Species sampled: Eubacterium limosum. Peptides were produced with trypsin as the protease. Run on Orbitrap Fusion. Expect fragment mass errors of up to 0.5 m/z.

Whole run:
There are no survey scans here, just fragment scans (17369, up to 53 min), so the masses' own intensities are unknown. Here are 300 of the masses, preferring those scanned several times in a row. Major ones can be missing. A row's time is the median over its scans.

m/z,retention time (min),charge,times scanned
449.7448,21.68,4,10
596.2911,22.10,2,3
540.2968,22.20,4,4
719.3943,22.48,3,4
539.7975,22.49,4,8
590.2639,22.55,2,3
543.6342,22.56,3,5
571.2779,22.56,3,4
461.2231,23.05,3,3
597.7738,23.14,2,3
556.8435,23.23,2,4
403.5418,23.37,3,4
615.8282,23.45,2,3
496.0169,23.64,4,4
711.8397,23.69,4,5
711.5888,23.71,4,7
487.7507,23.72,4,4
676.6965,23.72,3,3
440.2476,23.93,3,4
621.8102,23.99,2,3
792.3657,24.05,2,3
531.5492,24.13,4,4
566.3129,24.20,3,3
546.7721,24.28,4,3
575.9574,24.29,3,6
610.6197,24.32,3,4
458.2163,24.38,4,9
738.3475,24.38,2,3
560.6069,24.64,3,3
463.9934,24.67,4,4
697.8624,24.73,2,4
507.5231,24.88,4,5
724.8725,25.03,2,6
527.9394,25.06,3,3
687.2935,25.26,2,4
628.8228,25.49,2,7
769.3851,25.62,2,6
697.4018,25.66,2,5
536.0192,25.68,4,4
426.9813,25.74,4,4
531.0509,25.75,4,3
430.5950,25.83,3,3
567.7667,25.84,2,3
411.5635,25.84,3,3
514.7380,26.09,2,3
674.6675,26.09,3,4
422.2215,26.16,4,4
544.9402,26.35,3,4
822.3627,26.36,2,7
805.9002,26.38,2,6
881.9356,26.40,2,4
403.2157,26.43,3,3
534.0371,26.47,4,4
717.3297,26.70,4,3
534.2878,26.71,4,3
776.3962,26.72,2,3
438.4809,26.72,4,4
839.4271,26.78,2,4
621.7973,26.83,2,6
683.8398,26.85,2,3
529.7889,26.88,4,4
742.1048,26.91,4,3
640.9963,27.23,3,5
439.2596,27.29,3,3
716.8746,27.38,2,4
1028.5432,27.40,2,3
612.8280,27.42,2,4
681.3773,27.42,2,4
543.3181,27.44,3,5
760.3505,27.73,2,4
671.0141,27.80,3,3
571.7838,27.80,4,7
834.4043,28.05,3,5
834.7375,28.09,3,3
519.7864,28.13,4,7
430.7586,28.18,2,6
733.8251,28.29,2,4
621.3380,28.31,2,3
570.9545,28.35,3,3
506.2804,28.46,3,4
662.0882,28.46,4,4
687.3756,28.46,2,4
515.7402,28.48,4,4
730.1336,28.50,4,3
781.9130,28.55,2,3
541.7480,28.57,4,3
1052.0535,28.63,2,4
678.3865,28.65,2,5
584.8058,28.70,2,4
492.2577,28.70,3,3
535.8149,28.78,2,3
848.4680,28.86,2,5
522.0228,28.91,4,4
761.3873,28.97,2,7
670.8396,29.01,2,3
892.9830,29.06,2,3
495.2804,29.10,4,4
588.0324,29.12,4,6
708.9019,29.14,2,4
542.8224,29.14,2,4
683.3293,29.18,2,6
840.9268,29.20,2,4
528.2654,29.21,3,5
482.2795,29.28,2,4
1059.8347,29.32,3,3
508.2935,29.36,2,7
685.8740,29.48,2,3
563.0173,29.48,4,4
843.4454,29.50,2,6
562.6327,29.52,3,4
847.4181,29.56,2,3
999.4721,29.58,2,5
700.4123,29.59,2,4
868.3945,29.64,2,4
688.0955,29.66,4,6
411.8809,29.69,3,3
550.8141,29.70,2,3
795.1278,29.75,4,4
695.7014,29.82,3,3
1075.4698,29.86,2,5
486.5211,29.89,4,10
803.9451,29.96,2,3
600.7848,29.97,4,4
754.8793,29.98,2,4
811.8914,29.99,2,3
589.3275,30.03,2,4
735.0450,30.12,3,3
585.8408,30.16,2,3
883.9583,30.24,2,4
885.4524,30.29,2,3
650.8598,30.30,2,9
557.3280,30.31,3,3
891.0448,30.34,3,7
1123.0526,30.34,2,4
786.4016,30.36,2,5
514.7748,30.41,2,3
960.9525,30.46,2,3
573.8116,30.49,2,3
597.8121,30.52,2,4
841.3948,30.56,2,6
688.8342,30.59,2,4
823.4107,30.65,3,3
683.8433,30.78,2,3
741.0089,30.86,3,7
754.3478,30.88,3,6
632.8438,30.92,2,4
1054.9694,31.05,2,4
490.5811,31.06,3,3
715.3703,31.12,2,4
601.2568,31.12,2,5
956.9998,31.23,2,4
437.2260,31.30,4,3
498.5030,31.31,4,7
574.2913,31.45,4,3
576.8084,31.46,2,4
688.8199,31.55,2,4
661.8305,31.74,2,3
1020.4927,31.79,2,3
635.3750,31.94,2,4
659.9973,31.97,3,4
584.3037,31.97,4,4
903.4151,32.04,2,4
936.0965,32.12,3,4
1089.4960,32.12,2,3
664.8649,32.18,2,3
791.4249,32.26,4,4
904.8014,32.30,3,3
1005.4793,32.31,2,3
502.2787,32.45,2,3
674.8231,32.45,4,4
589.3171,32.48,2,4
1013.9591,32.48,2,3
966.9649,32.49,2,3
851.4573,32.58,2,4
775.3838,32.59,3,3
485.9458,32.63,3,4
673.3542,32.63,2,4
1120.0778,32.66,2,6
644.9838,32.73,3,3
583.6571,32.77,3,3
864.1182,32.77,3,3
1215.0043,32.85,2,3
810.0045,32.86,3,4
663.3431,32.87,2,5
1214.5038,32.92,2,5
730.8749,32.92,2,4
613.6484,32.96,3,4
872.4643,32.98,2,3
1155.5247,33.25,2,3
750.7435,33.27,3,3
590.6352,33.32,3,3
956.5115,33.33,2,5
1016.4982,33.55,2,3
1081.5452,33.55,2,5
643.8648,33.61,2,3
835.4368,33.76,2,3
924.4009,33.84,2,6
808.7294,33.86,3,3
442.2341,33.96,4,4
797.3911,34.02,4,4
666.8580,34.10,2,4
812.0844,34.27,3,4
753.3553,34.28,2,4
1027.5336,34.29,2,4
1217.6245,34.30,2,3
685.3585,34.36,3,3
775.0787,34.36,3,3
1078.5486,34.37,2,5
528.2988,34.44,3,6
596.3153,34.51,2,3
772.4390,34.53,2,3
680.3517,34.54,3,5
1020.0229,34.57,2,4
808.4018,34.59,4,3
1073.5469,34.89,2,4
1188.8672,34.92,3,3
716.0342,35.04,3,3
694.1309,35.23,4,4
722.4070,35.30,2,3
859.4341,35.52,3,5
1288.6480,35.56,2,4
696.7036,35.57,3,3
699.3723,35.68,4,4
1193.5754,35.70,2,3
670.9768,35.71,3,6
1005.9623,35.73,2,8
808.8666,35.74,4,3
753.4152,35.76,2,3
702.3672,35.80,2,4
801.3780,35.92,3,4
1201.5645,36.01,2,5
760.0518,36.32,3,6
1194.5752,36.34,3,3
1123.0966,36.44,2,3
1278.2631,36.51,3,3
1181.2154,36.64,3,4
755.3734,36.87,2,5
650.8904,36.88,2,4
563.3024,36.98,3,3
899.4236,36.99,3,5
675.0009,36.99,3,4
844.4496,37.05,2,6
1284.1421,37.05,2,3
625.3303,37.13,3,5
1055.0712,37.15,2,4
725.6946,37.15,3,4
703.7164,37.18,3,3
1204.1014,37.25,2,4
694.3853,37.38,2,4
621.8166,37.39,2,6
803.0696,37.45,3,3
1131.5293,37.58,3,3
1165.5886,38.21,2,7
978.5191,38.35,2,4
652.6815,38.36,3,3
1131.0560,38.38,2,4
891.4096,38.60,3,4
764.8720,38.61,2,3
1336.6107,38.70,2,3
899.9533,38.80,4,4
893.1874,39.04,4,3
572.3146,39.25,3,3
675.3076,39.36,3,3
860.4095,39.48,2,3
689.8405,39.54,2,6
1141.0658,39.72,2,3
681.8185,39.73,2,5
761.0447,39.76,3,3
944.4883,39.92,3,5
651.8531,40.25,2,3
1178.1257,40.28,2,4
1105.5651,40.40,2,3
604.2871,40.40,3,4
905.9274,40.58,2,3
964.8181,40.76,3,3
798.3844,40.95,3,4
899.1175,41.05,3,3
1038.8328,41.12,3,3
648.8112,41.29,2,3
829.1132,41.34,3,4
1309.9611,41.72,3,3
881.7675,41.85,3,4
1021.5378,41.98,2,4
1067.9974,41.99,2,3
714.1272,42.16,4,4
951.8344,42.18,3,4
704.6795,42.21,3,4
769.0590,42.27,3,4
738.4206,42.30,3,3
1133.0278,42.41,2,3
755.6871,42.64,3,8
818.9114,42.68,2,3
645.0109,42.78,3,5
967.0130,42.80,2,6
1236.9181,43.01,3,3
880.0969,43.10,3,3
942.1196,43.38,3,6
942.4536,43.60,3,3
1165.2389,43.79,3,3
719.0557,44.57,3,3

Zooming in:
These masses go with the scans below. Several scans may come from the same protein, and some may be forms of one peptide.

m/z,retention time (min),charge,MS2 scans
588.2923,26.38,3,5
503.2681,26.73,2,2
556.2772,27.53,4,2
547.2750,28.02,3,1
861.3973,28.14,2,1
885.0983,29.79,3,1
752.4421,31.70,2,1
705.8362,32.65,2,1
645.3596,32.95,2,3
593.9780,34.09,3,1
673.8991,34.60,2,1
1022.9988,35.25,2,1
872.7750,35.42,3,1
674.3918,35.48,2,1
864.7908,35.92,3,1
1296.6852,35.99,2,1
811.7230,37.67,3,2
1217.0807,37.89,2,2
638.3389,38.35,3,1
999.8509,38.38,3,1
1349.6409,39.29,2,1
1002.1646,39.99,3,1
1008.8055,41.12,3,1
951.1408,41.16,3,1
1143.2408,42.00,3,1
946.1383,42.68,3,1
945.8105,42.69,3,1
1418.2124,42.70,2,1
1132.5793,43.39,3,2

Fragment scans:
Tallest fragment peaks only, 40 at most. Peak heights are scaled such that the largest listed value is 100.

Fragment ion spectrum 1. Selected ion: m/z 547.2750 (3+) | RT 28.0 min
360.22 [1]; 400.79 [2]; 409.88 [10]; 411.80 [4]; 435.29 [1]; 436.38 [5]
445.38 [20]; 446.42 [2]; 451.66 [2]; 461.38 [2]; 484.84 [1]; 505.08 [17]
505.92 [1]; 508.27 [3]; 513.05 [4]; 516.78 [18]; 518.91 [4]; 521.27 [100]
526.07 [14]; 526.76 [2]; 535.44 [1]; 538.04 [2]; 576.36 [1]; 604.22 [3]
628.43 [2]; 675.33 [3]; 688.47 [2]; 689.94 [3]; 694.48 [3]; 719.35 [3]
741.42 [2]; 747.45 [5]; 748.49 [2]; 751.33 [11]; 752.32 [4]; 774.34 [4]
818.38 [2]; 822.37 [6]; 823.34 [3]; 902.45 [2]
Suggested sequence: RFGTGEAVAFDNIDK [0.99]
From: Elongation factor Tu (tuf, A0AAC9QSY0)
Marked peaks: y5 604.22; y6 751.33; y7 822.37; y7++ 411.80; y8++ 461.38; b7 719.35; b8 818.38; b8++ 409.88; b9++ 445.38; b10++ 518.91; b13++ 689.94; b14++ 747.45; y6 iso1 752.32; y7 iso1 823.34

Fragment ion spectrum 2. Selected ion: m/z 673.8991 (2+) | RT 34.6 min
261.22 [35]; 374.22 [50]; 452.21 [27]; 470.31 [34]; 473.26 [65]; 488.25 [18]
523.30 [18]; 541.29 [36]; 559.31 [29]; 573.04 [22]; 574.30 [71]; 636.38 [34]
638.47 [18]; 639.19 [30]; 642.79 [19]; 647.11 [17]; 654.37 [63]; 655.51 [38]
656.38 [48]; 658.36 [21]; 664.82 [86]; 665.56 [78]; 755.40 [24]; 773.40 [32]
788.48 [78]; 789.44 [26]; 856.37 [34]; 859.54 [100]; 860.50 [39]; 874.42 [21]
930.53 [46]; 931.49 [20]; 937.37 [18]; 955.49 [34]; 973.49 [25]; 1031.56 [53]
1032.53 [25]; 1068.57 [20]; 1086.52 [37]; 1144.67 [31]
Suggested sequence: TTLTAAITTVLNK [0.99]
From: Elongation factor Tu (tuf, A0AAC9QSY0)
Marked peaks: y2 261.22; y3 374.22; y4 473.26; y5 574.30; y7 788.48; y8 859.54; y9 930.53; y10 1031.56; y11 1144.67; y11++ 573.04; b5 488.25; b6 559.31; b8 773.40; b9 874.42; b10 973.49; b11 1086.52; y6-NH3 658.36; b5-H2O 470.31; b6-H2O 541.29; b7-H2O 654.37; b8-H2O 755.40; b10-H2O 955.49; b11-H2O 1068.57; parent-H2O++ 664.82; y7 iso1 789.44; y8 iso1 860.50; y9 iso1 931.49; y10 iso1 1032.53

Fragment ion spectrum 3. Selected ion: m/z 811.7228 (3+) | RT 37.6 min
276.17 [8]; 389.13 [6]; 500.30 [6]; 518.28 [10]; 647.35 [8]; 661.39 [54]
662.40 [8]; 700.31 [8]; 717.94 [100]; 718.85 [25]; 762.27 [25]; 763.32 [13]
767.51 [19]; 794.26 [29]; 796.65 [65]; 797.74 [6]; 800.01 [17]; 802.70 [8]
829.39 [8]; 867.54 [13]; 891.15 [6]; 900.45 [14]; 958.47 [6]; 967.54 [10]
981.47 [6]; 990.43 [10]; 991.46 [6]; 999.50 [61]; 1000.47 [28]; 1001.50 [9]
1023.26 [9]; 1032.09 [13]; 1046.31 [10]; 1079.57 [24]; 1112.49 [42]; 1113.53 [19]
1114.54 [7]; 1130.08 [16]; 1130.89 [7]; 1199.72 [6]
Suggested sequence: GAEIESLEAVISDEDIDEEITR [0.99]
From: Trigger factor (tig, A0AAC9QTY8)
Marked peaks: y2 276.17; y3 389.13; y4 518.28; y5 647.35; y6 762.27; y8 990.43; y11++ 661.39; y12++ 717.94; y13++ 767.51; y14++ 802.70; y15++ 867.54; y17++ 967.54; y18++ 1032.09; b7 700.31; b8 829.39; b9 900.45; b10 999.50; b11 1112.49; b12 1199.72; b21++ 1130.08; b10-H2O 981.47; b19++ or y18-H2O++ 1023.26; b20++ or y19-H2O++ 1079.57; y6 iso1 763.32; y8 iso1 991.46; b10 iso1 1000.47; b11 iso1 1113.53

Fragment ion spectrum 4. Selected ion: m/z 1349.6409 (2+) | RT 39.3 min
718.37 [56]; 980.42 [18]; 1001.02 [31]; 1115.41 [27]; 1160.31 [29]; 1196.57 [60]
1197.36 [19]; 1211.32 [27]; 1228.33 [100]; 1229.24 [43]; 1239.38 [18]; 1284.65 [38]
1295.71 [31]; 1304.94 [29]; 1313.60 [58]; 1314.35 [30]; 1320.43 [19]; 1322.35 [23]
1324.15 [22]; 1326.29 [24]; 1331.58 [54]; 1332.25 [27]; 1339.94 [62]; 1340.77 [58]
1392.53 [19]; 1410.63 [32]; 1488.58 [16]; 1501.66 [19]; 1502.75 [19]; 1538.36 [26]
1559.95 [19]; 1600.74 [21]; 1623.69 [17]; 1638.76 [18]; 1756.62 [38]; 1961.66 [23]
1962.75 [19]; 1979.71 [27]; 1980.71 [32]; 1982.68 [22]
Suggested sequence: ELPEIDDEFAKDVSEFDTLDELK isolated at M+1 [0.99]
From: Trigger factor (tig, A0AAC9QTY8)
Marked peaks: y6 718.37; y8 980.42; y10 1196.57; y11 1295.71; y12 1410.63; y15 1756.62; y17++ 1001.02; y19++ 1115.41; y21++ 1228.33; y22++ 1284.65; b13 1501.66; b17 1979.71; y12-H2O 1392.53; b17-H2O 1961.66; parent-H2O++ 1339.94; b13 iso1 1502.75; b17-H2O iso1 1962.75; b17 iso1 1980.71

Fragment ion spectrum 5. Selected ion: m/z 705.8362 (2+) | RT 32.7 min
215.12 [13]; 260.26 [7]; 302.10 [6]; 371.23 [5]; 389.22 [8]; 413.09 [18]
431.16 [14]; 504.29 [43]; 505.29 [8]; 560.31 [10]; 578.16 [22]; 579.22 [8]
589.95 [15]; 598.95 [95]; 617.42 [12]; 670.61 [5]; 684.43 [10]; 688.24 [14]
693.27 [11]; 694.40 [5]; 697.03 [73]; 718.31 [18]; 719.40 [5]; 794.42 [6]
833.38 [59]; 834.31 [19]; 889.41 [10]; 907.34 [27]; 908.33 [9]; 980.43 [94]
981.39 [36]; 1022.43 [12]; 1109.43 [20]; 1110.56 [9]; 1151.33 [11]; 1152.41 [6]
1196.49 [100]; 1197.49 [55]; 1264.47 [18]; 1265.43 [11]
Suggested sequence: DVSEFDTLDELK [0.99]
From: Trigger factor (tig, A0AAC9QTY8)
Marked peaks: y2 260.26; y3 389.22; y4 504.29; y5 617.42; y6 718.31; y7 833.38; y8 980.43; y9 1109.43; y10 1196.49; y10++ 598.95; b2 215.12; b3 302.10; b4 431.16; b5 578.16; b6 693.27; b7 794.42; b8 907.34; b9 1022.43; b10 1151.33; b11 1264.47; y3-H2O 371.23; y10-H2O++ 589.95; b4-H2O 413.09; b5-H2O 560.31; b8-H2O 889.41; parent-H2O++ 697.03; y4 iso1 505.29; b5 iso1 579.22; b6 iso1 694.40; y6 iso1 719.40; y7 iso1 834.31; b8 iso1 908.33; y8 iso1 981.39; y9 iso1 1110.56; b10 iso1 1152.41; y10 iso1 1197.49; b11 iso1 1265.43

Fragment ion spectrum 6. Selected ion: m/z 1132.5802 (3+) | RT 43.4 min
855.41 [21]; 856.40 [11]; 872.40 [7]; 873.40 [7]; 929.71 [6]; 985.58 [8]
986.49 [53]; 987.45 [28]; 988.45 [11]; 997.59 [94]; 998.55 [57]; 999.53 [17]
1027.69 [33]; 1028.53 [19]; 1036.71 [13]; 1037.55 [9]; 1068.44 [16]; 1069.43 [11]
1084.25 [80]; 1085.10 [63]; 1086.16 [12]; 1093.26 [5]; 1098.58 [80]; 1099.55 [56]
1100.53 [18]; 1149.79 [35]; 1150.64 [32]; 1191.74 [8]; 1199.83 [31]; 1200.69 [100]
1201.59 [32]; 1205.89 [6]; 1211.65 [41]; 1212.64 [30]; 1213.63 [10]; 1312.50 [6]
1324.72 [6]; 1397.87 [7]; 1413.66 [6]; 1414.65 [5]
Suggested sequence: LPEGVEMVMPGDNVEMEITLITPIAIEEGLR [0.60] / none of these [0.40]
From: Elongation factor Tu (tuf, A0AAC9QSY0), if the peptide is right
Marked peaks: y9 997.59; y10 1098.58; y11 1211.65; y12 1324.72; y22++ 1205.89; b8 855.41; b9 986.49; b19++ 1036.71; b20++ 1093.26; b21++ 1149.79; b19-H2O++ 1027.69; b8 iso1 856.40; b9 iso1 987.45; y9 iso1 998.55; y10 iso1 1099.55; y11 iso1 1212.64

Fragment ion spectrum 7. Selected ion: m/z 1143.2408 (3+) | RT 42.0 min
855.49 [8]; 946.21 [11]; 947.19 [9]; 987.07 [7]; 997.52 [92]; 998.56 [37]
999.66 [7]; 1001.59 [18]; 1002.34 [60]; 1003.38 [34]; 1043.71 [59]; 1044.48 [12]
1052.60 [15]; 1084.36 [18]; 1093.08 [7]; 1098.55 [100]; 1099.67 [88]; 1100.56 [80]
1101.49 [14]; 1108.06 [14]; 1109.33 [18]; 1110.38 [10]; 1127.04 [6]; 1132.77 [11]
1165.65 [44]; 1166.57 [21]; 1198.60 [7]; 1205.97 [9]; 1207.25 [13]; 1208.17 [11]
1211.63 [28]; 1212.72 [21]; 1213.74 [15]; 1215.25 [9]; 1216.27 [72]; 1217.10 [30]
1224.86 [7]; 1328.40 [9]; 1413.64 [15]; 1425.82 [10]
Suggested sequence: LPEGVEMVM[Oxidation]PGDNVEM[Oxidation]EITLITPIAIEEGLR [0.40] / LPEGVEM[Oxidation]VMPGDNVEM[Oxidation]EITLITPIAIEEGLR [0.15] / none of these [0.45]
The fragments leave the site open.
From: Elongation factor Tu (tuf, A0AAC9QSY0), if the peptide is right
Marked peaks (first sequence): y9 997.52; y10 1098.55; y11 1211.63; y13 1425.82; b8 855.49; b19++ 1052.60; b21++ 1165.65; b22++ 1216.27; b26++ 1413.64; b22-H2O++ 1207.25; b9 or b18++ 1002.34; y9 iso1 998.56; y10 iso1 1099.67; y11 iso1 1212.72

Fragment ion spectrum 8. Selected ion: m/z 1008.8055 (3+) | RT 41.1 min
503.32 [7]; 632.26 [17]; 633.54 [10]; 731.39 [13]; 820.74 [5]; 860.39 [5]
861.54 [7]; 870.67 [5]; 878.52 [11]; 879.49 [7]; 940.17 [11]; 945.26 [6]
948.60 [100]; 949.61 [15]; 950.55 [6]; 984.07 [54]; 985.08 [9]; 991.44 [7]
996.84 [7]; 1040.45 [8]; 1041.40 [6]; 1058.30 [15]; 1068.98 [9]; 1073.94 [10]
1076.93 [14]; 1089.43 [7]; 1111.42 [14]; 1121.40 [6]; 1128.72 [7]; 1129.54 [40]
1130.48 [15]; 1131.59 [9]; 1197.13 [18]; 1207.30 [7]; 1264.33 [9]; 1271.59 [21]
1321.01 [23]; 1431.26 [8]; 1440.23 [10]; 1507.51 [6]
Suggested sequence: no peptide assigned

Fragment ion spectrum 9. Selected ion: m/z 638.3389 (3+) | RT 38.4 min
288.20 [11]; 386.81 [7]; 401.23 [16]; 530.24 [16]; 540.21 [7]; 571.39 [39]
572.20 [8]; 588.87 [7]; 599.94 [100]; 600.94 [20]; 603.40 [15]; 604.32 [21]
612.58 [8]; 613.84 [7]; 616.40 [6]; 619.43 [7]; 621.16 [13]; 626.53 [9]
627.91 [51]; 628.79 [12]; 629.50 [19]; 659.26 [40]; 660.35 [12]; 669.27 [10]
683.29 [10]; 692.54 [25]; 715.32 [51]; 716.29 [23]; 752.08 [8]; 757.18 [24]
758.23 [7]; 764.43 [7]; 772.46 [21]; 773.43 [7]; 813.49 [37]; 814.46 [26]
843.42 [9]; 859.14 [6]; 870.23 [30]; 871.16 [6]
Suggested sequence: KDPFAGVPEEAIEEILR [0.99]
From: Hydrogenase assembly protein HupF (B2M23_13635, A0AAC9QVR8)
Marked peaks: y2 288.20; y3 401.23; y4 530.24; y5 659.26; y6 772.46; y6++ 386.81; y7 843.42; y10++ 599.94; b6 616.40; b7 715.32; b11++ 571.39; b12++ 627.91; b13++ 692.54; b14++ 757.18; b15++ 813.49; b16++ 870.23; b13-H2O++ 683.29; y5 iso1 660.35; b7 iso1 716.29; y6 iso1 773.43

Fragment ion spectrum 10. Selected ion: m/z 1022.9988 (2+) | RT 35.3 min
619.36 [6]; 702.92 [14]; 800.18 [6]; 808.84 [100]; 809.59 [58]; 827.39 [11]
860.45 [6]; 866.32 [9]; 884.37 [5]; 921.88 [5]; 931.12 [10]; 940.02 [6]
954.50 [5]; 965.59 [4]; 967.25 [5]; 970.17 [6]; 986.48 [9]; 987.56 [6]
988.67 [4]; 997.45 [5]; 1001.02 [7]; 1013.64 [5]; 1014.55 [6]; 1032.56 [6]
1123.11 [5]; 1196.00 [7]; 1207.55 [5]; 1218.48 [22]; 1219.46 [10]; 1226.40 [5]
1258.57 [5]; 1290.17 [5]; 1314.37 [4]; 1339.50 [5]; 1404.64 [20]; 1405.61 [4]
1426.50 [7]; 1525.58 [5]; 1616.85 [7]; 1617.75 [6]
Suggested sequence: ALEDPDGEWGDKIVELMK [0.99]
From: Elongation factor Tu (tuf, A0AAC9QSY0)
Marked peaks: y5 619.36; y7 860.45; y9 1032.56; y10 1218.48; y12 1404.64; y12++ 702.92; y14 1616.85; y14++ 808.84; y15++ 866.32; y16++ 931.12; b8 827.39; b13 1426.50; b14 1525.58; y10 iso1 1219.46; y12 iso1 1405.61; y14 iso1 1617.75

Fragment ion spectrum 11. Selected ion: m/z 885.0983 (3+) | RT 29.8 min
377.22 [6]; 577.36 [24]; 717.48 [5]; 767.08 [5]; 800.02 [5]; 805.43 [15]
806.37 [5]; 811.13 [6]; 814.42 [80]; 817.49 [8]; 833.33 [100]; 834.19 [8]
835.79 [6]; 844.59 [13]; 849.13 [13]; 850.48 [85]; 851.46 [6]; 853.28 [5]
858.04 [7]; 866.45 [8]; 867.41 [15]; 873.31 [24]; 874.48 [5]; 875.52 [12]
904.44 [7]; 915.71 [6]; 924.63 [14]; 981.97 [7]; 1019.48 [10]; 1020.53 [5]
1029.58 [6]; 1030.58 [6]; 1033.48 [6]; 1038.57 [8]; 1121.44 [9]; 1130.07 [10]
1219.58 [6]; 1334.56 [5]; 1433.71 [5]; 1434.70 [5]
Suggested sequence: YEVQRDELSVDGNQDVDISITTR isolated at M+1 [0.90]
From: Ferredoxin (B2M23_11935, A0AAC9QUW4)
Marked peaks: y3 377.22; y5 577.36; y7 805.43; y8 904.44; y9 1019.48; y13 1433.71; y13++ 717.48; y14++ 767.08; y16++ 867.41; b8 1033.48; b10 1219.58; b11 1334.56; b14++ 817.49; b16++ 924.63; b17++ 981.97; b18++ 1038.57; y16-H2O++ 858.04; b18-H2O++ 1029.58; y7 iso1 806.37; y9 iso1 1020.53; y13 iso1 1434.70

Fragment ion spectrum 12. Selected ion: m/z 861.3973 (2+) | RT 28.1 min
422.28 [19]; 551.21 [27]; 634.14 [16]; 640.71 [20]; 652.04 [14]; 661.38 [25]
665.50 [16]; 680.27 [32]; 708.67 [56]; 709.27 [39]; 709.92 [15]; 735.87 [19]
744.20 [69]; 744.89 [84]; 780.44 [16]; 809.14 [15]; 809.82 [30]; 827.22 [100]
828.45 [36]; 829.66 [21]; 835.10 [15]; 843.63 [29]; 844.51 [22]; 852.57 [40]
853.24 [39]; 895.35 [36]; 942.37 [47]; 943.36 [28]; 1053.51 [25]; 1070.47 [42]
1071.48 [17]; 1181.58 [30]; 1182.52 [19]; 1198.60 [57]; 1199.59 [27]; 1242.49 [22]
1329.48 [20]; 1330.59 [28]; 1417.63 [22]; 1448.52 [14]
Suggested sequence: YAASMQQDFEEFKK [0.99]
From: Trigger factor (tig, A0AAC9QTY8)
Marked peaks: y3 422.28; y4 551.21; y5 680.27; y6 827.22; y7 942.37; y8 1070.47; y9 1198.60; y10 1329.48; y10++ 665.50; y11++ 708.67; y12++ 744.20; b8 895.35; y8-NH3 1053.51; b6-H2O 634.14; parent-H2O++ 852.57; parent-NH3++ 853.24; y7 iso1 943.36; y8 iso1 1071.48; y9 iso1 1199.59

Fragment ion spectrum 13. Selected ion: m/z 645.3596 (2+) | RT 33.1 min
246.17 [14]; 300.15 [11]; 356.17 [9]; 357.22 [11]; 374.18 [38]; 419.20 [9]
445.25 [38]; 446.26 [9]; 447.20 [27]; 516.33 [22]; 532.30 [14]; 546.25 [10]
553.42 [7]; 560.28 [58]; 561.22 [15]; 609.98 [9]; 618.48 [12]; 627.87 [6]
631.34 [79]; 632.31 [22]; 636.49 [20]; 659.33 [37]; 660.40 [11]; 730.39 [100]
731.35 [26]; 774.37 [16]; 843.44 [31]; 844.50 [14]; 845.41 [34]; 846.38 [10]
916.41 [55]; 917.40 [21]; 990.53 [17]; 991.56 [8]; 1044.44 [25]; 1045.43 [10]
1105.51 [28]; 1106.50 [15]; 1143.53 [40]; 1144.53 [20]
Suggested sequence: AIDFLVDAAQVK [0.99]
From: Trigger factor (tig, A0AAC9QTY8)
Marked peaks: y2 246.17; y3 374.18; y4 445.25; y5 516.33; y6 631.34; y7 730.39; y8 843.44; y9 990.53; y10 1105.51; y10++ 553.42; y11++ 609.98; b3 300.15; b4 447.20; b5 560.28; b6 659.33; b7 774.37; b8 845.41; b9 916.41; b10 1044.44; b11 1143.53; y3-H2O 356.17; y3-NH3 357.22; a4 419.20; a5 532.30; parent-H2O++ 636.49; y4 iso1 446.26; b5 iso1 561.22; y6 iso1 632.31; b6 iso1 660.40; y7 iso1 731.35; y8 iso1 844.50; b8 iso1 846.38; b9 iso1 917.40; y9 iso1 991.56; b10 iso1 1045.43; y10 iso1 1106.50; b11 iso1 1144.53

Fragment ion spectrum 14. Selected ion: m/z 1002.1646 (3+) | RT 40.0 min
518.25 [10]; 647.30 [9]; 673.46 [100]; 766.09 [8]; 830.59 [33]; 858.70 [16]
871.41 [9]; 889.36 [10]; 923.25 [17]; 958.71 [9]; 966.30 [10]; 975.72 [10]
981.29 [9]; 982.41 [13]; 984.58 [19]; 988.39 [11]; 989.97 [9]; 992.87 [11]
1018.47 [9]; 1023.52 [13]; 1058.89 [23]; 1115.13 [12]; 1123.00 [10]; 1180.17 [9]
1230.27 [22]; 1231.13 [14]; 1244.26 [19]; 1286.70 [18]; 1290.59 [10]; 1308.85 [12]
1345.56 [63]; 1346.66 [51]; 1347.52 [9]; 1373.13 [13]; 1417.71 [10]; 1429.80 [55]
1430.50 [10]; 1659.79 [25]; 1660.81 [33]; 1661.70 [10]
Suggested sequence: ADFVLTEIAEAEKLEPTEEELEEEIK [0.99]
From: Trigger factor (tig, A0AAC9QTY8)
Marked peaks: y4 518.25; y7 889.36; y8 1018.47; y11 1345.56; y11++ 673.46; y15++ 923.25; y16++ 958.71; y19++ 1115.13; y21++ 1230.27; y22++ 1286.70; b13 1417.71; b14++ 766.09; b15 1659.79; b15++ 830.59; b20++ 1123.00; b22++ 1244.26; b23++ 1308.85; b24++ 1373.13; b25++ 1429.80; y5 or b6 647.30; b8-H2O or y7-H2O 871.41; y18++ or b19++ 1058.89; y11 iso1 1346.66

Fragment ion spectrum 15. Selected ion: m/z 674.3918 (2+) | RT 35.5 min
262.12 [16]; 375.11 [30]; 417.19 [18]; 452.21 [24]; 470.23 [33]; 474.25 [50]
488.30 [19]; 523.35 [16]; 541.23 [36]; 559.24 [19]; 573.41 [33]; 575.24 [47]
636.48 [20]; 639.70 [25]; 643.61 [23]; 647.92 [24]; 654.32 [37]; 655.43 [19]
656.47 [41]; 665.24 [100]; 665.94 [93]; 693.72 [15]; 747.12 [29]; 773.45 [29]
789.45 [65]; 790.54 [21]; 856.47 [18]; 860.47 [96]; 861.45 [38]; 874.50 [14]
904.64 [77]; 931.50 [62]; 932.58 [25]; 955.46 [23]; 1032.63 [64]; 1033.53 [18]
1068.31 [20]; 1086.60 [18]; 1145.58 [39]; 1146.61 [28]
Relative to scan 2, the neutral mass is about 0.99 Da heavier. The peaks in common include that scan's b5, b6, b8, b9, b11 and y11++.
Suggested sequence: TTLTAAITTVLN[Deamidated]K [0.99]
From: Elongation factor Tu (tuf, A0AAC9QSY0)
Marked peaks: y2 262.12; y3 375.11; y4 474.25; y5 575.24; y7 789.45; y8 860.47; y9 931.50; y10 1032.63; y11 1145.58; y11++ 573.41; b4 417.19; b5 488.30; b6 559.24; b8 773.45; b9 874.50; b11 1086.60; b5-H2O 470.23; b6-H2O 541.23; b7-H2O 654.32; b9-H2O 856.47; b10-H2O 955.46; parent-H2O++ 665.24; b7-H2O iso1 655.43; y7 iso1 790.54; y8 iso1 861.45; y9 iso1 932.58; y10 iso1 1033.53; y11 iso1 1146.61

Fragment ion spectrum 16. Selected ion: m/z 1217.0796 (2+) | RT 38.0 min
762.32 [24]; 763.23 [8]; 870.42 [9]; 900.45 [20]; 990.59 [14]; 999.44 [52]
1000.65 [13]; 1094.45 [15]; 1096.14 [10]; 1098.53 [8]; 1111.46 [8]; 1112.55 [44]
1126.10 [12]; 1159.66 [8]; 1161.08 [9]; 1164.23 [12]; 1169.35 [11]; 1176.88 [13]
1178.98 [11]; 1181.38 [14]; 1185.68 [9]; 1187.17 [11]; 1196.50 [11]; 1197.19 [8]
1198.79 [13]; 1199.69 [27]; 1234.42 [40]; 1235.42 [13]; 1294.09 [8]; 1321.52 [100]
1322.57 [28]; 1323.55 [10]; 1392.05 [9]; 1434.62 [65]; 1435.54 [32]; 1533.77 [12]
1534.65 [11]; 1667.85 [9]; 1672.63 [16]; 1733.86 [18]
Same neutral mass as scan 3, at another charge and at about the same time. The peaks in common include scan 3's b9, b10, b11, b12, y6 and y8.
Suggested sequence: GAEIESLEAVISDEDIDEEITR [0.90]
From: Trigger factor (tig, A0AAC9QTY8)
Marked peaks: y6 762.32; y8 990.59; y10 1234.42; y11 1321.52; y12 1434.62; y13 1533.77; y15 1733.86; b9 900.45; b10 999.44; b11 1112.55; b12 1199.69; b11-H2O 1094.45; y6 iso1 763.23; y10 iso1 1235.42; y11 iso1 1322.57; y12 iso1 1435.54; y13 iso1 1534.65

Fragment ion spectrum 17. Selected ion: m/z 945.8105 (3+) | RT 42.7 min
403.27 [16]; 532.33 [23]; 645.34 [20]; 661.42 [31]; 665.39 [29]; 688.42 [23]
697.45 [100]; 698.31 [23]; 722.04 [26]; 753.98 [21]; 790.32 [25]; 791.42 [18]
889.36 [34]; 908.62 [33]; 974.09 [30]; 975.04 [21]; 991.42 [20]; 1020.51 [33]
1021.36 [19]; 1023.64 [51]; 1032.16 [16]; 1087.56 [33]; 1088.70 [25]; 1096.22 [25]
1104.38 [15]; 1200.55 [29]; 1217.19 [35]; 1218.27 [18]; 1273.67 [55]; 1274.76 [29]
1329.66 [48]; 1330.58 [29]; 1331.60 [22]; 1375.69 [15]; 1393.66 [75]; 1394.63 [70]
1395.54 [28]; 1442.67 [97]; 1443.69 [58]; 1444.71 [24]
Suggested sequence: VIDFAVQNAEIEIPYLMVEEELDR [0.99]
From: Trigger factor (tig, A0AAC9QTY8)
Marked peaks: y3 403.27; y4 532.33; y5 661.42; y6 790.32; y7 889.36; y8 1020.51; y11 1393.66; y11++ 697.45; y12++ 753.98; y17++ 1032.16; y18++ 1096.22; b6 645.34; b10 1087.56; b11 1200.55; b12 1329.66; b12++ 665.39; b13 1442.67; b13++ 722.04; b16++ 908.62; b17++ 974.09; b18++ 1023.64; b21++ 1217.19; b22++ 1273.67; y11-H2O 1375.69; y8 iso1 1021.36; b10 iso1 1088.70; b12 iso1 1330.58; y11 iso1 1394.63; b13 iso1 1443.69

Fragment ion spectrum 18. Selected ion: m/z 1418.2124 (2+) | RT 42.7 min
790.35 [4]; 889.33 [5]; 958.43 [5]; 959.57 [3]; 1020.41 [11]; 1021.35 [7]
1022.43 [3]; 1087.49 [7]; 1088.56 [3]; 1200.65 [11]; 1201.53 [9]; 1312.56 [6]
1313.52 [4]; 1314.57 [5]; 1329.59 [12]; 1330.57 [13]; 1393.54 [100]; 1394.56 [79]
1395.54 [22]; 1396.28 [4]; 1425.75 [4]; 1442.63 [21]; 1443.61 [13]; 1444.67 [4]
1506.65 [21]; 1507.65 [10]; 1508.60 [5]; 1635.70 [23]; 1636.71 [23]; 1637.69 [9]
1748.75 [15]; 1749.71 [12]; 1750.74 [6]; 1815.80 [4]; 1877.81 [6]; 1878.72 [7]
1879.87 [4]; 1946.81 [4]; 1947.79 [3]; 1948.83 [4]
The same neutral mass as scan 17, at another charge and at about the same time. The peaks in common include that scan's b10, b11, b12, b13, y6, y7, y8 and y11.
Suggested sequence: VIDFAVQNAEIEIPYLMVEEELDR [0.90]
From: Trigger factor (tig, A0AAC9QTY8)
Marked peaks: y6 790.35; y7 889.33; y8 1020.41; y11 1393.54; y12 1506.65; y13 1635.70; y14 1748.75; y15 1877.81; b9 958.43; b10 1087.49; b11 1200.65; b12 1329.59; b13 1442.63; b16 1815.80; b17 1946.81; b12-NH3 1312.56; b13-NH3 1425.75; b9 iso1 959.57; y8 iso1 1021.35; b10 iso1 1088.56; b11 iso1 1201.53; b12-NH3 iso1 1313.52; y11 iso1 1394.56; b13 iso1 1443.61; y12 iso1 1507.65; y13 iso1 1636.71; y14 iso1 1749.71; y15 iso1 1878.72; b17 iso1 1947.79

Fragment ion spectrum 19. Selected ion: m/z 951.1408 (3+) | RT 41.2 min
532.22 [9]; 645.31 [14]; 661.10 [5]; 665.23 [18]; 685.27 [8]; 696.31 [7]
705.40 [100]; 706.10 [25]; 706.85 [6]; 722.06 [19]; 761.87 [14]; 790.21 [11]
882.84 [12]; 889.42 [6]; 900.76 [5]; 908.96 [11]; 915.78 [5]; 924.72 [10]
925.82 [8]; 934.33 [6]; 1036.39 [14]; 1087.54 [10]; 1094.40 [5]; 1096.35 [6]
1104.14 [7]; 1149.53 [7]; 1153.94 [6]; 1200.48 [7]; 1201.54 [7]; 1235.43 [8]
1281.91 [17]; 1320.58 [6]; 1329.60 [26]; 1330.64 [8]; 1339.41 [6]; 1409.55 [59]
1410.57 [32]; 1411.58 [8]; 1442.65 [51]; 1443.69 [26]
Relative to scan 18, this peptide measures about 15.99 Da heavier. Recurring here: scan 18's b10, b11, b12, b13, y6 and y7. Moved by the same mass: scan 18's y8 to 1036.39, y11 to 1409.55.
Suggested sequence: VIDFAVQNAEIEIPYLM[Oxidation]VEEELDR [0.99]
From: Trigger factor (tig, A0AAC9QTY8)
Marked peaks: y4 532.22; y6 790.21; y7 889.42; y8 1036.39; y9 1149.53; y11 1409.55; y11++ 705.40; y14++ 882.84; y18++ 1104.14; y22++ 1320.58; b6 645.31; b10 1087.54; b11 1200.48; b12 1329.60; b12++ 665.23; b13 1442.65; b13++ 722.06; b16++ 908.96; b22++ 1281.91; b12 iso1 1330.64; y11 iso1 1410.57; b13 iso1 1443.69

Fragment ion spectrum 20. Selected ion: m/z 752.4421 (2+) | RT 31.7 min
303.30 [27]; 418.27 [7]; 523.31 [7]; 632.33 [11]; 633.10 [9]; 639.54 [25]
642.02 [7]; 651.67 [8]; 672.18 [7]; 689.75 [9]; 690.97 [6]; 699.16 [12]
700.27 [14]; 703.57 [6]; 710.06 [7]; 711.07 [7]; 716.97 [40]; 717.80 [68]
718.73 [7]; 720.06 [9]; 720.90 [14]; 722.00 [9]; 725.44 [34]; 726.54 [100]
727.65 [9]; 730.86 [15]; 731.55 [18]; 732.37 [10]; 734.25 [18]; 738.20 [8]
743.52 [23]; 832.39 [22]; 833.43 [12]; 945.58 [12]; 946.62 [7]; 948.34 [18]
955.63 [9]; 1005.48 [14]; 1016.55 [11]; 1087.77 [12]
Relative to scan 15, the neutral mass is about 156.10 Da heavier. Shifted by that mass: scan 15's y2 to 418.27 (y3 here), y5 to 731.55 (y6 here), y7 to 945.58 (y8 here), y8 to 1016.55 (y9 here), y9 to 1087.77 (y10 here).
Suggested sequence: TTLTAAITTVLN[Deamidated]KR [0.98]
From: Elongation factor Tu (tuf, A0AAC9QSY0)
Marked peaks: y2 303.30; y3 418.27; y6 731.55; y7 832.39; y8 945.58; y9 1016.55; y10 1087.77; y12++ 651.67; b10-H2O 955.63; parent-H2O++ 743.52; y6 iso1 732.37; y7 iso1 833.43; y8 iso1 946.62

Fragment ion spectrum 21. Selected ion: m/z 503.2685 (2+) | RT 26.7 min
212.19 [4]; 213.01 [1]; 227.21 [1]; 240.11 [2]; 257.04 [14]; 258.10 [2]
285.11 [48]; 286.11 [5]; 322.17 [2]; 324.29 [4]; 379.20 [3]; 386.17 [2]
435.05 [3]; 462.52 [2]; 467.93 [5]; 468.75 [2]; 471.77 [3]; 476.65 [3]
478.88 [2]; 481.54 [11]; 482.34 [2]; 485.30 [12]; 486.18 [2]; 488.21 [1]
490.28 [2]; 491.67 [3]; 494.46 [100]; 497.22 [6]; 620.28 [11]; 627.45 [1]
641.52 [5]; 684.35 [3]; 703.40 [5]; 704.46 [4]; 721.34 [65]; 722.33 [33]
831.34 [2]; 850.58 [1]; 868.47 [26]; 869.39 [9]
Suggested sequence: HFTIQGFR [0.99]
From: Trigger factor (tig, A0AAC9QTY8)
Marked peaks: y2 322.17; y3 379.20; y5 620.28; y6 721.34; y7 868.47; b2 285.11; b3 386.17; b6 684.35; y6-H2O 703.40; a2 257.04; parent-H2O++ 494.46; y6 iso1 722.33; y7 iso1 869.39

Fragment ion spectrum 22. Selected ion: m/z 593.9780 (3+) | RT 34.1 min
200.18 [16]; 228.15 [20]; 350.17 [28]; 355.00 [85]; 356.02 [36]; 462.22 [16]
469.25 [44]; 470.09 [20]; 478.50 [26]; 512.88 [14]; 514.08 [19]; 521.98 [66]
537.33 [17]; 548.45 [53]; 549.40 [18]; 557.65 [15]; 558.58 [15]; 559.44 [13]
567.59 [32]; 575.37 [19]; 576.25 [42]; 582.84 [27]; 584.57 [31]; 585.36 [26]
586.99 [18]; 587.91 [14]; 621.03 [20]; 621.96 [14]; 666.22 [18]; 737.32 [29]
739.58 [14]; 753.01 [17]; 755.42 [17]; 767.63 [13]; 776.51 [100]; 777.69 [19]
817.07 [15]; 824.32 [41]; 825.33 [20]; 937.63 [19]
Suggested sequence: NIVSVEITVSAEDFQK isolated at M+1 [0.99]
From: Trigger factor (tig, A0AAC9QTY8)
Marked peaks: y4 537.33; y5 666.22; y6 737.32; y7 824.32; y8++ 462.22; y14++ 776.51; b2 228.15; b7 755.42; b9++ 478.50; b10++ 521.98; b11++ 557.65; b14++ 753.01; b15++ 817.07; b9-H2O++ 469.25; b11-H2O++ 548.45; a2 200.18; y9++ or b10-H2O++ 512.88; y7 iso1 825.33

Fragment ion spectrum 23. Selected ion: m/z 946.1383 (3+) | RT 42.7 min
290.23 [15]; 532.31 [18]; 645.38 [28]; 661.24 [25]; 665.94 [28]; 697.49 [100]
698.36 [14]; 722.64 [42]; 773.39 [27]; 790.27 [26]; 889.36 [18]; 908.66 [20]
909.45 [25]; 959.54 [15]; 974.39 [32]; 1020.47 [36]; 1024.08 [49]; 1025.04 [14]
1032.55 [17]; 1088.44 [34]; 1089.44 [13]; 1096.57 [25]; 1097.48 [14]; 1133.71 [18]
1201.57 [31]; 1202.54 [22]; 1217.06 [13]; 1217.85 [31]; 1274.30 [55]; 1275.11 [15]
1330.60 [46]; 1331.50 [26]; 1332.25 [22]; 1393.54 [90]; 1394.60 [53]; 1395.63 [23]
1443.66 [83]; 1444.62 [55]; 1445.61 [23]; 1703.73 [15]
Relative to scan 18, this peptide measures about 0.98 Da heavier. Shared peaks include that scan's y6, y7, y8 and y11.
Suggested sequence: VIDFAVQN[Deamidated]AEIEIPYLMVEEELDR [0.90] / VIDFAVQ[Deamidated]NAEIEIPYLMVEEELDR [0.05]
The fragments leave the site open.
From: Trigger factor (tig, A0AAC9QTY8)
Marked peaks (first sequence): y2 290.23; y4 532.31; y5 661.24; y6 790.27; y7 889.36; y8 1020.47; y11 1393.54; y11++ 697.49; y17++ 1032.55; y18++ 1096.57; b6 645.38; b7 773.39; b9 959.54; b11 1201.57; b12 1330.60; b12++ 665.94; b13 1443.66; b13++ 722.64; b15 1703.73; b16++ 909.45; b17++ 974.39; b18++ 1024.08; b21++ 1217.85; b22++ 1274.30; b10 or b19++ 1088.44; b11 iso1 1202.54; b12 iso1 1331.50; y11 iso1 1394.60; b13 iso1 1444.62

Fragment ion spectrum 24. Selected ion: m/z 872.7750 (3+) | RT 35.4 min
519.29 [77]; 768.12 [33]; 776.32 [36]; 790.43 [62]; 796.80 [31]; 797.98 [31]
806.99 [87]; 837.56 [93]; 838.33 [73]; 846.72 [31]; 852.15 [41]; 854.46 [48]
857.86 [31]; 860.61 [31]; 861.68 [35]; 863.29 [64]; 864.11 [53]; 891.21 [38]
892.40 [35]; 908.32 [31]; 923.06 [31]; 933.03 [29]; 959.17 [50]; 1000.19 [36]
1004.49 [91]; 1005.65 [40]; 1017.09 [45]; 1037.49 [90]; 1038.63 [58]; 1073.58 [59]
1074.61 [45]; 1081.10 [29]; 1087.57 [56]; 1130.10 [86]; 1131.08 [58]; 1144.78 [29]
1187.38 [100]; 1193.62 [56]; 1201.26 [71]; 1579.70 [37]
Suggested sequence: VIFMDEGVIC[Carbamidomethyl]EQGTPQEVILNPK [0.60] / none of these [0.40]
From: Amino acid ABC transporter ATP-binding protein (PTZ04_02140, A0ABT5UJH8), if the peptide is right
Marked peaks: y9 1037.49; y14++ 806.99; y15++ 863.29; b8 891.21; b9 1004.49; b14 1579.70; b14++ 790.43; b18++ 1017.09; b19++ 1073.58; b20++ 1130.10; b21++ 1187.38; b9 iso1 1005.65; y9 iso1 1038.63

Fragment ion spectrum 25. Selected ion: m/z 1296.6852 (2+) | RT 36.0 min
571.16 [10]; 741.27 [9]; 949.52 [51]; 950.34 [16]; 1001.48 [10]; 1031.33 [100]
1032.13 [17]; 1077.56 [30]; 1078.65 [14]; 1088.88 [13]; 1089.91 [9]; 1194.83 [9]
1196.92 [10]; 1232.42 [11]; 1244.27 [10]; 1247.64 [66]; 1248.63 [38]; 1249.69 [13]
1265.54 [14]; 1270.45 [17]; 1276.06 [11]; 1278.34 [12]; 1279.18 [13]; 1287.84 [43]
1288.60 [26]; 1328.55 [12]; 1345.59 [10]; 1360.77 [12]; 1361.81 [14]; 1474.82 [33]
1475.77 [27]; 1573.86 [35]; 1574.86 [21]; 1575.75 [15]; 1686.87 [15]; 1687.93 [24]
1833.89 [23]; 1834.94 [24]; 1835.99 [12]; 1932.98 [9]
Suggested sequence: EASEDGAVFIVNIGLKPAATLGEYK [0.99]
From: Trigger factor (tig, A0AAC9QTY8)
Marked peaks: y9 949.52; y10 1077.56; y12 1247.64; y13 1360.77; y14 1474.82; y15 1573.86; y16 1686.87; y17 1833.89; y18 1932.98; y20++ 1031.33; y21++ 1088.88; y23++ 1196.92; b13 1345.59; b6-H2O 571.16; b8-H2O 741.27; b10-H2O 1001.48; b13-NH3 1328.55; b12 or y24++ 1232.42; parent-H2O++ 1287.84; y9 iso1 950.34; y10 iso1 1078.65; y12 iso1 1248.63; y14 iso1 1475.77; y15 iso1 1574.86; y17 iso1 1834.94

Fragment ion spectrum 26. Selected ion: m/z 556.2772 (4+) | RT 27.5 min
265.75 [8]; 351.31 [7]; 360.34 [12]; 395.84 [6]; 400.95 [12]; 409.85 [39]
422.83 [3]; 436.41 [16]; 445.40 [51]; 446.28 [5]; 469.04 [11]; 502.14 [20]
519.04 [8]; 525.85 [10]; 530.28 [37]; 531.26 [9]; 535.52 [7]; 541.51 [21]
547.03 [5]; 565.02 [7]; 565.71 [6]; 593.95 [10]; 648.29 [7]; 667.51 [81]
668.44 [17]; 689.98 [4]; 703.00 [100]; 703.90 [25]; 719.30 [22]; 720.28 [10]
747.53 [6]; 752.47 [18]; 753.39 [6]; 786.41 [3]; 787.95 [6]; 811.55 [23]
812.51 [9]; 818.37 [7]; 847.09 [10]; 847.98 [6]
Compared with scan 1, this peptide measures about 582.28 Da heavier. Recurring here: scan 1's b7, b8, b8++, b13++ and b14++. Shifted by that mass, divided by the ion's charge: scan 1's y7++ to 703.00 (y12++ here), y8++ to 752.47 (y13++ here).
Suggested sequence: RFGTGEAVAFDNIDKAPEER [0.99]
From: Elongation factor Tu (tuf, A0AAC9QSY0)
Marked peaks: y4 530.28; y4++ 265.75; y7++ 422.83; y10++ 593.95; y11++ 667.51; y12++ 703.00; y12+++ 469.04; y13++ 752.47; y14++ 787.95; y14+++ 525.85; b6 648.29; b7 719.30; b7++ 360.34; b8 818.37; b8++ 409.85; b13++ 689.98; b14++ 747.53; b15++ 811.55; b15+++ 541.51; b16++ 847.09; b9++ or y11+++ 445.40; y13+++ or b5-NH3 502.14; b10++ or b5 519.04; y4 iso1 531.26; b7 iso1 720.28

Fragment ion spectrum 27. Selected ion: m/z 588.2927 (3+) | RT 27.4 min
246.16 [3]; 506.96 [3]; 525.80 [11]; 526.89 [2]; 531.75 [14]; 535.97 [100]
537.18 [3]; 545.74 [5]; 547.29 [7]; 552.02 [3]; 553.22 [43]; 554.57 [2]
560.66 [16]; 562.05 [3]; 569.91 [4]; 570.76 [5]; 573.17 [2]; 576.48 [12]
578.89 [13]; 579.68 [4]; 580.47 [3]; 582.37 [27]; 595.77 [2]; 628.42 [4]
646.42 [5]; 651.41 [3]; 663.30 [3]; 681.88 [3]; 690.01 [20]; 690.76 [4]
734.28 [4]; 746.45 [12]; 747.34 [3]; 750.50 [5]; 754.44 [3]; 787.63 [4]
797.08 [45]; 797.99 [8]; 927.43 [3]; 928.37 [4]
Suggested sequence: GITISTAHVEYETDAR [0.99]
From: Elongation factor Tu (tuf, A0AAC9QSY0)
Marked peaks: y2 246.16; y6 754.44; y9++ 560.66; y10++ 595.77; y11++ 646.42; y12++ 690.01; y13++ 746.45; y14++ 797.08; y14+++ 531.75; b12++ 651.41; y14-H2O+++ 525.80; parent-H2O+++ 582.37

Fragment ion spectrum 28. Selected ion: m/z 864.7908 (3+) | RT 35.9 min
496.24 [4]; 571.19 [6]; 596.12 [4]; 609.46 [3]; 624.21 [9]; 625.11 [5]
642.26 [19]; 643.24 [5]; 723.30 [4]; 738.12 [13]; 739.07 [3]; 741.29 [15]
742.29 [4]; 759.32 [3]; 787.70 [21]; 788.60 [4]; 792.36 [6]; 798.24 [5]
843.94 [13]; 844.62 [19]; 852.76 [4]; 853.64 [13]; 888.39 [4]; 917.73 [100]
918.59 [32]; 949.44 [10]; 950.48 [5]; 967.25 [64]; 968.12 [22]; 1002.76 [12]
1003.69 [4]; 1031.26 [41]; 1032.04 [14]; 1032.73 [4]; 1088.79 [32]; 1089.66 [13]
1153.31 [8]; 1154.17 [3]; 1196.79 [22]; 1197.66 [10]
Same neutral mass as scan 25, at another charge and at about the same time. Recurring here: that scan's y9, y20++, y21++ and y23++.
Suggested sequence: EASEDGAVFIVNIGLKPAATLGEYK [0.99]
From: Trigger factor (tig, A0AAC9QTY8)
Marked peaks: y4 496.24; y5 609.46; y9 949.44; y11++ 596.12; y12++ 624.21; y14++ 738.12; y15++ 787.70; y16++ 843.94; y17++ 917.73; y18++ 967.25; y19++ 1002.76; y20++ 1031.26; y21++ 1088.79; y22++ 1153.31; y23++ 1196.79; y23+++ 798.24; b8 759.32; b6-H2O 571.19; b7-H2O 642.26; b8-H2O 741.29; b9-H2O 888.39; b7-H2O iso1 643.24; b8-H2O iso1 742.29; y9 iso1 950.48

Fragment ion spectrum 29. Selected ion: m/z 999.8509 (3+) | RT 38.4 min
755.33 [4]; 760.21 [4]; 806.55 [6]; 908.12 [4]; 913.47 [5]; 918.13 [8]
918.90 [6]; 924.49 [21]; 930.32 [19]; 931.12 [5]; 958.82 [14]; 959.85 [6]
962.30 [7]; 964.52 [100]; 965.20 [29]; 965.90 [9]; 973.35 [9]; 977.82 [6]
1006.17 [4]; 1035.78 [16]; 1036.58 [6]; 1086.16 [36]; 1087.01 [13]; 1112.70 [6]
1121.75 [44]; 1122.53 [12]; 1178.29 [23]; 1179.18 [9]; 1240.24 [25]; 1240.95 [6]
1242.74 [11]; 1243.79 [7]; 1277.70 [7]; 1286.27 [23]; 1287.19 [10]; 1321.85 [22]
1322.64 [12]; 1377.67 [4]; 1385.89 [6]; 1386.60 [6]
Suggested sequence: unidentified

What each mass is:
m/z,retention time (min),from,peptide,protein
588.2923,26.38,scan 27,GITISTAHVEYETDAR,tuf
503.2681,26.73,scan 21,HFTIQGFR,tig
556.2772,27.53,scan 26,RFGTGEAVAFDNIDKAPEER,tuf
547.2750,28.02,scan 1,RFGTGEAVAFDNIDK,tuf
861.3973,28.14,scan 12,YAASMQQDFEEFKK,tig
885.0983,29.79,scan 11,YEVQRDELSVDGNQDVDISITTR isolated at M+1,Ferredoxin (A0AAC9QUW4)
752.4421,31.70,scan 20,TTLTAAITTVLN[Deamidated]KR,tuf
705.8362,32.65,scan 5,DVSEFDTLDELK,tig
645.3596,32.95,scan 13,AIDFLVDAAQVK,tig
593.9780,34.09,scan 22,NIVSVEITVSAEDFQK isolated at M+1,tig
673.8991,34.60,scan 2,TTLTAAITTVLNK,tuf
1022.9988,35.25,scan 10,ALEDPDGEWGDKIVELMK,tuf
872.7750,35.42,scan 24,VIFMDEGVIC[Carbamidomethyl]EQGTPQEVILNPK (uncertain),"Amino acid ABC transporter ATP-binding protein (A0ABT5UJH8), if the peptide is right"
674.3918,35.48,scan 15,TTLTAAITTVLN[Deamidated]K,tuf
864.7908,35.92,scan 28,EASEDGAVFIVNIGLKPAATLGEYK,tig
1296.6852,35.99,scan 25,EASEDGAVFIVNIGLKPAATLGEYK,tig
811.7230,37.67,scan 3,GAEIESLEAVISDEDIDEEITR,tig
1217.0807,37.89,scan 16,GAEIESLEAVISDEDIDEEITR,tig
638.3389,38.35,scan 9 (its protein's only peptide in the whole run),KDPFAGVPEEAIEEILR,Hydrogenase assembly protein HupF (A0AAC9QVR8) (rests on one peptide)
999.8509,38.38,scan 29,unknown,-
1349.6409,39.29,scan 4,ELPEIDDEFAKDVSEFDTLDELK isolated at M+1,tig
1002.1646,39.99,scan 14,ADFVLTEIAEAEKLEPTEEELEEEIK,tig
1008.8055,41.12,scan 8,unknown,-
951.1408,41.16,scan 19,VIDFAVQNAEIEIPYLM[Oxidation]VEEELDR,tig
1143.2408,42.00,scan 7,LPEGVEMVM[Oxidation]PGDNVEM[Oxidation]EITLITPIAIEEGLR (only a guess),"tuf, if the peptide is right"
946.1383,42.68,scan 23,VIDFAVQN[Deamidated]AEIEIPYLMVEEELDR (site uncertain),tig
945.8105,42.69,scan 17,VIDFAVQNAEIEIPYLMVEEELDR,tig
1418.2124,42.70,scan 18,VIDFAVQNAEIEIPYLMVEEELDR,tig
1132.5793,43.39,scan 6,LPEGVEMVMPGDNVEMEITLITPIAIEEGLR (uncertain),"tuf, if the peptide is right"

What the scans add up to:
- Scans 1, 2, 10, 15, 20, 26 and 27: 6 peptides of Elongation factor Tu (tuf, A0AAC9QSY0). These scans cover residues 26-58, 61-76 and 179-196 of its 397 residues. Scans 6 and 7 may belong here too.
- Scans 3, 4, 5, 12, 13, 14, 16, 17, 18, 19, 21, 22, 23, 25 and 28: 10 peptides of Trigger factor (tig, A0AAC9QTY8). These scans cover residues 11-26, 38-45, 98-144, 246-268, 291-314, 358-383, 385-398 and 417-428 of its 428 residues.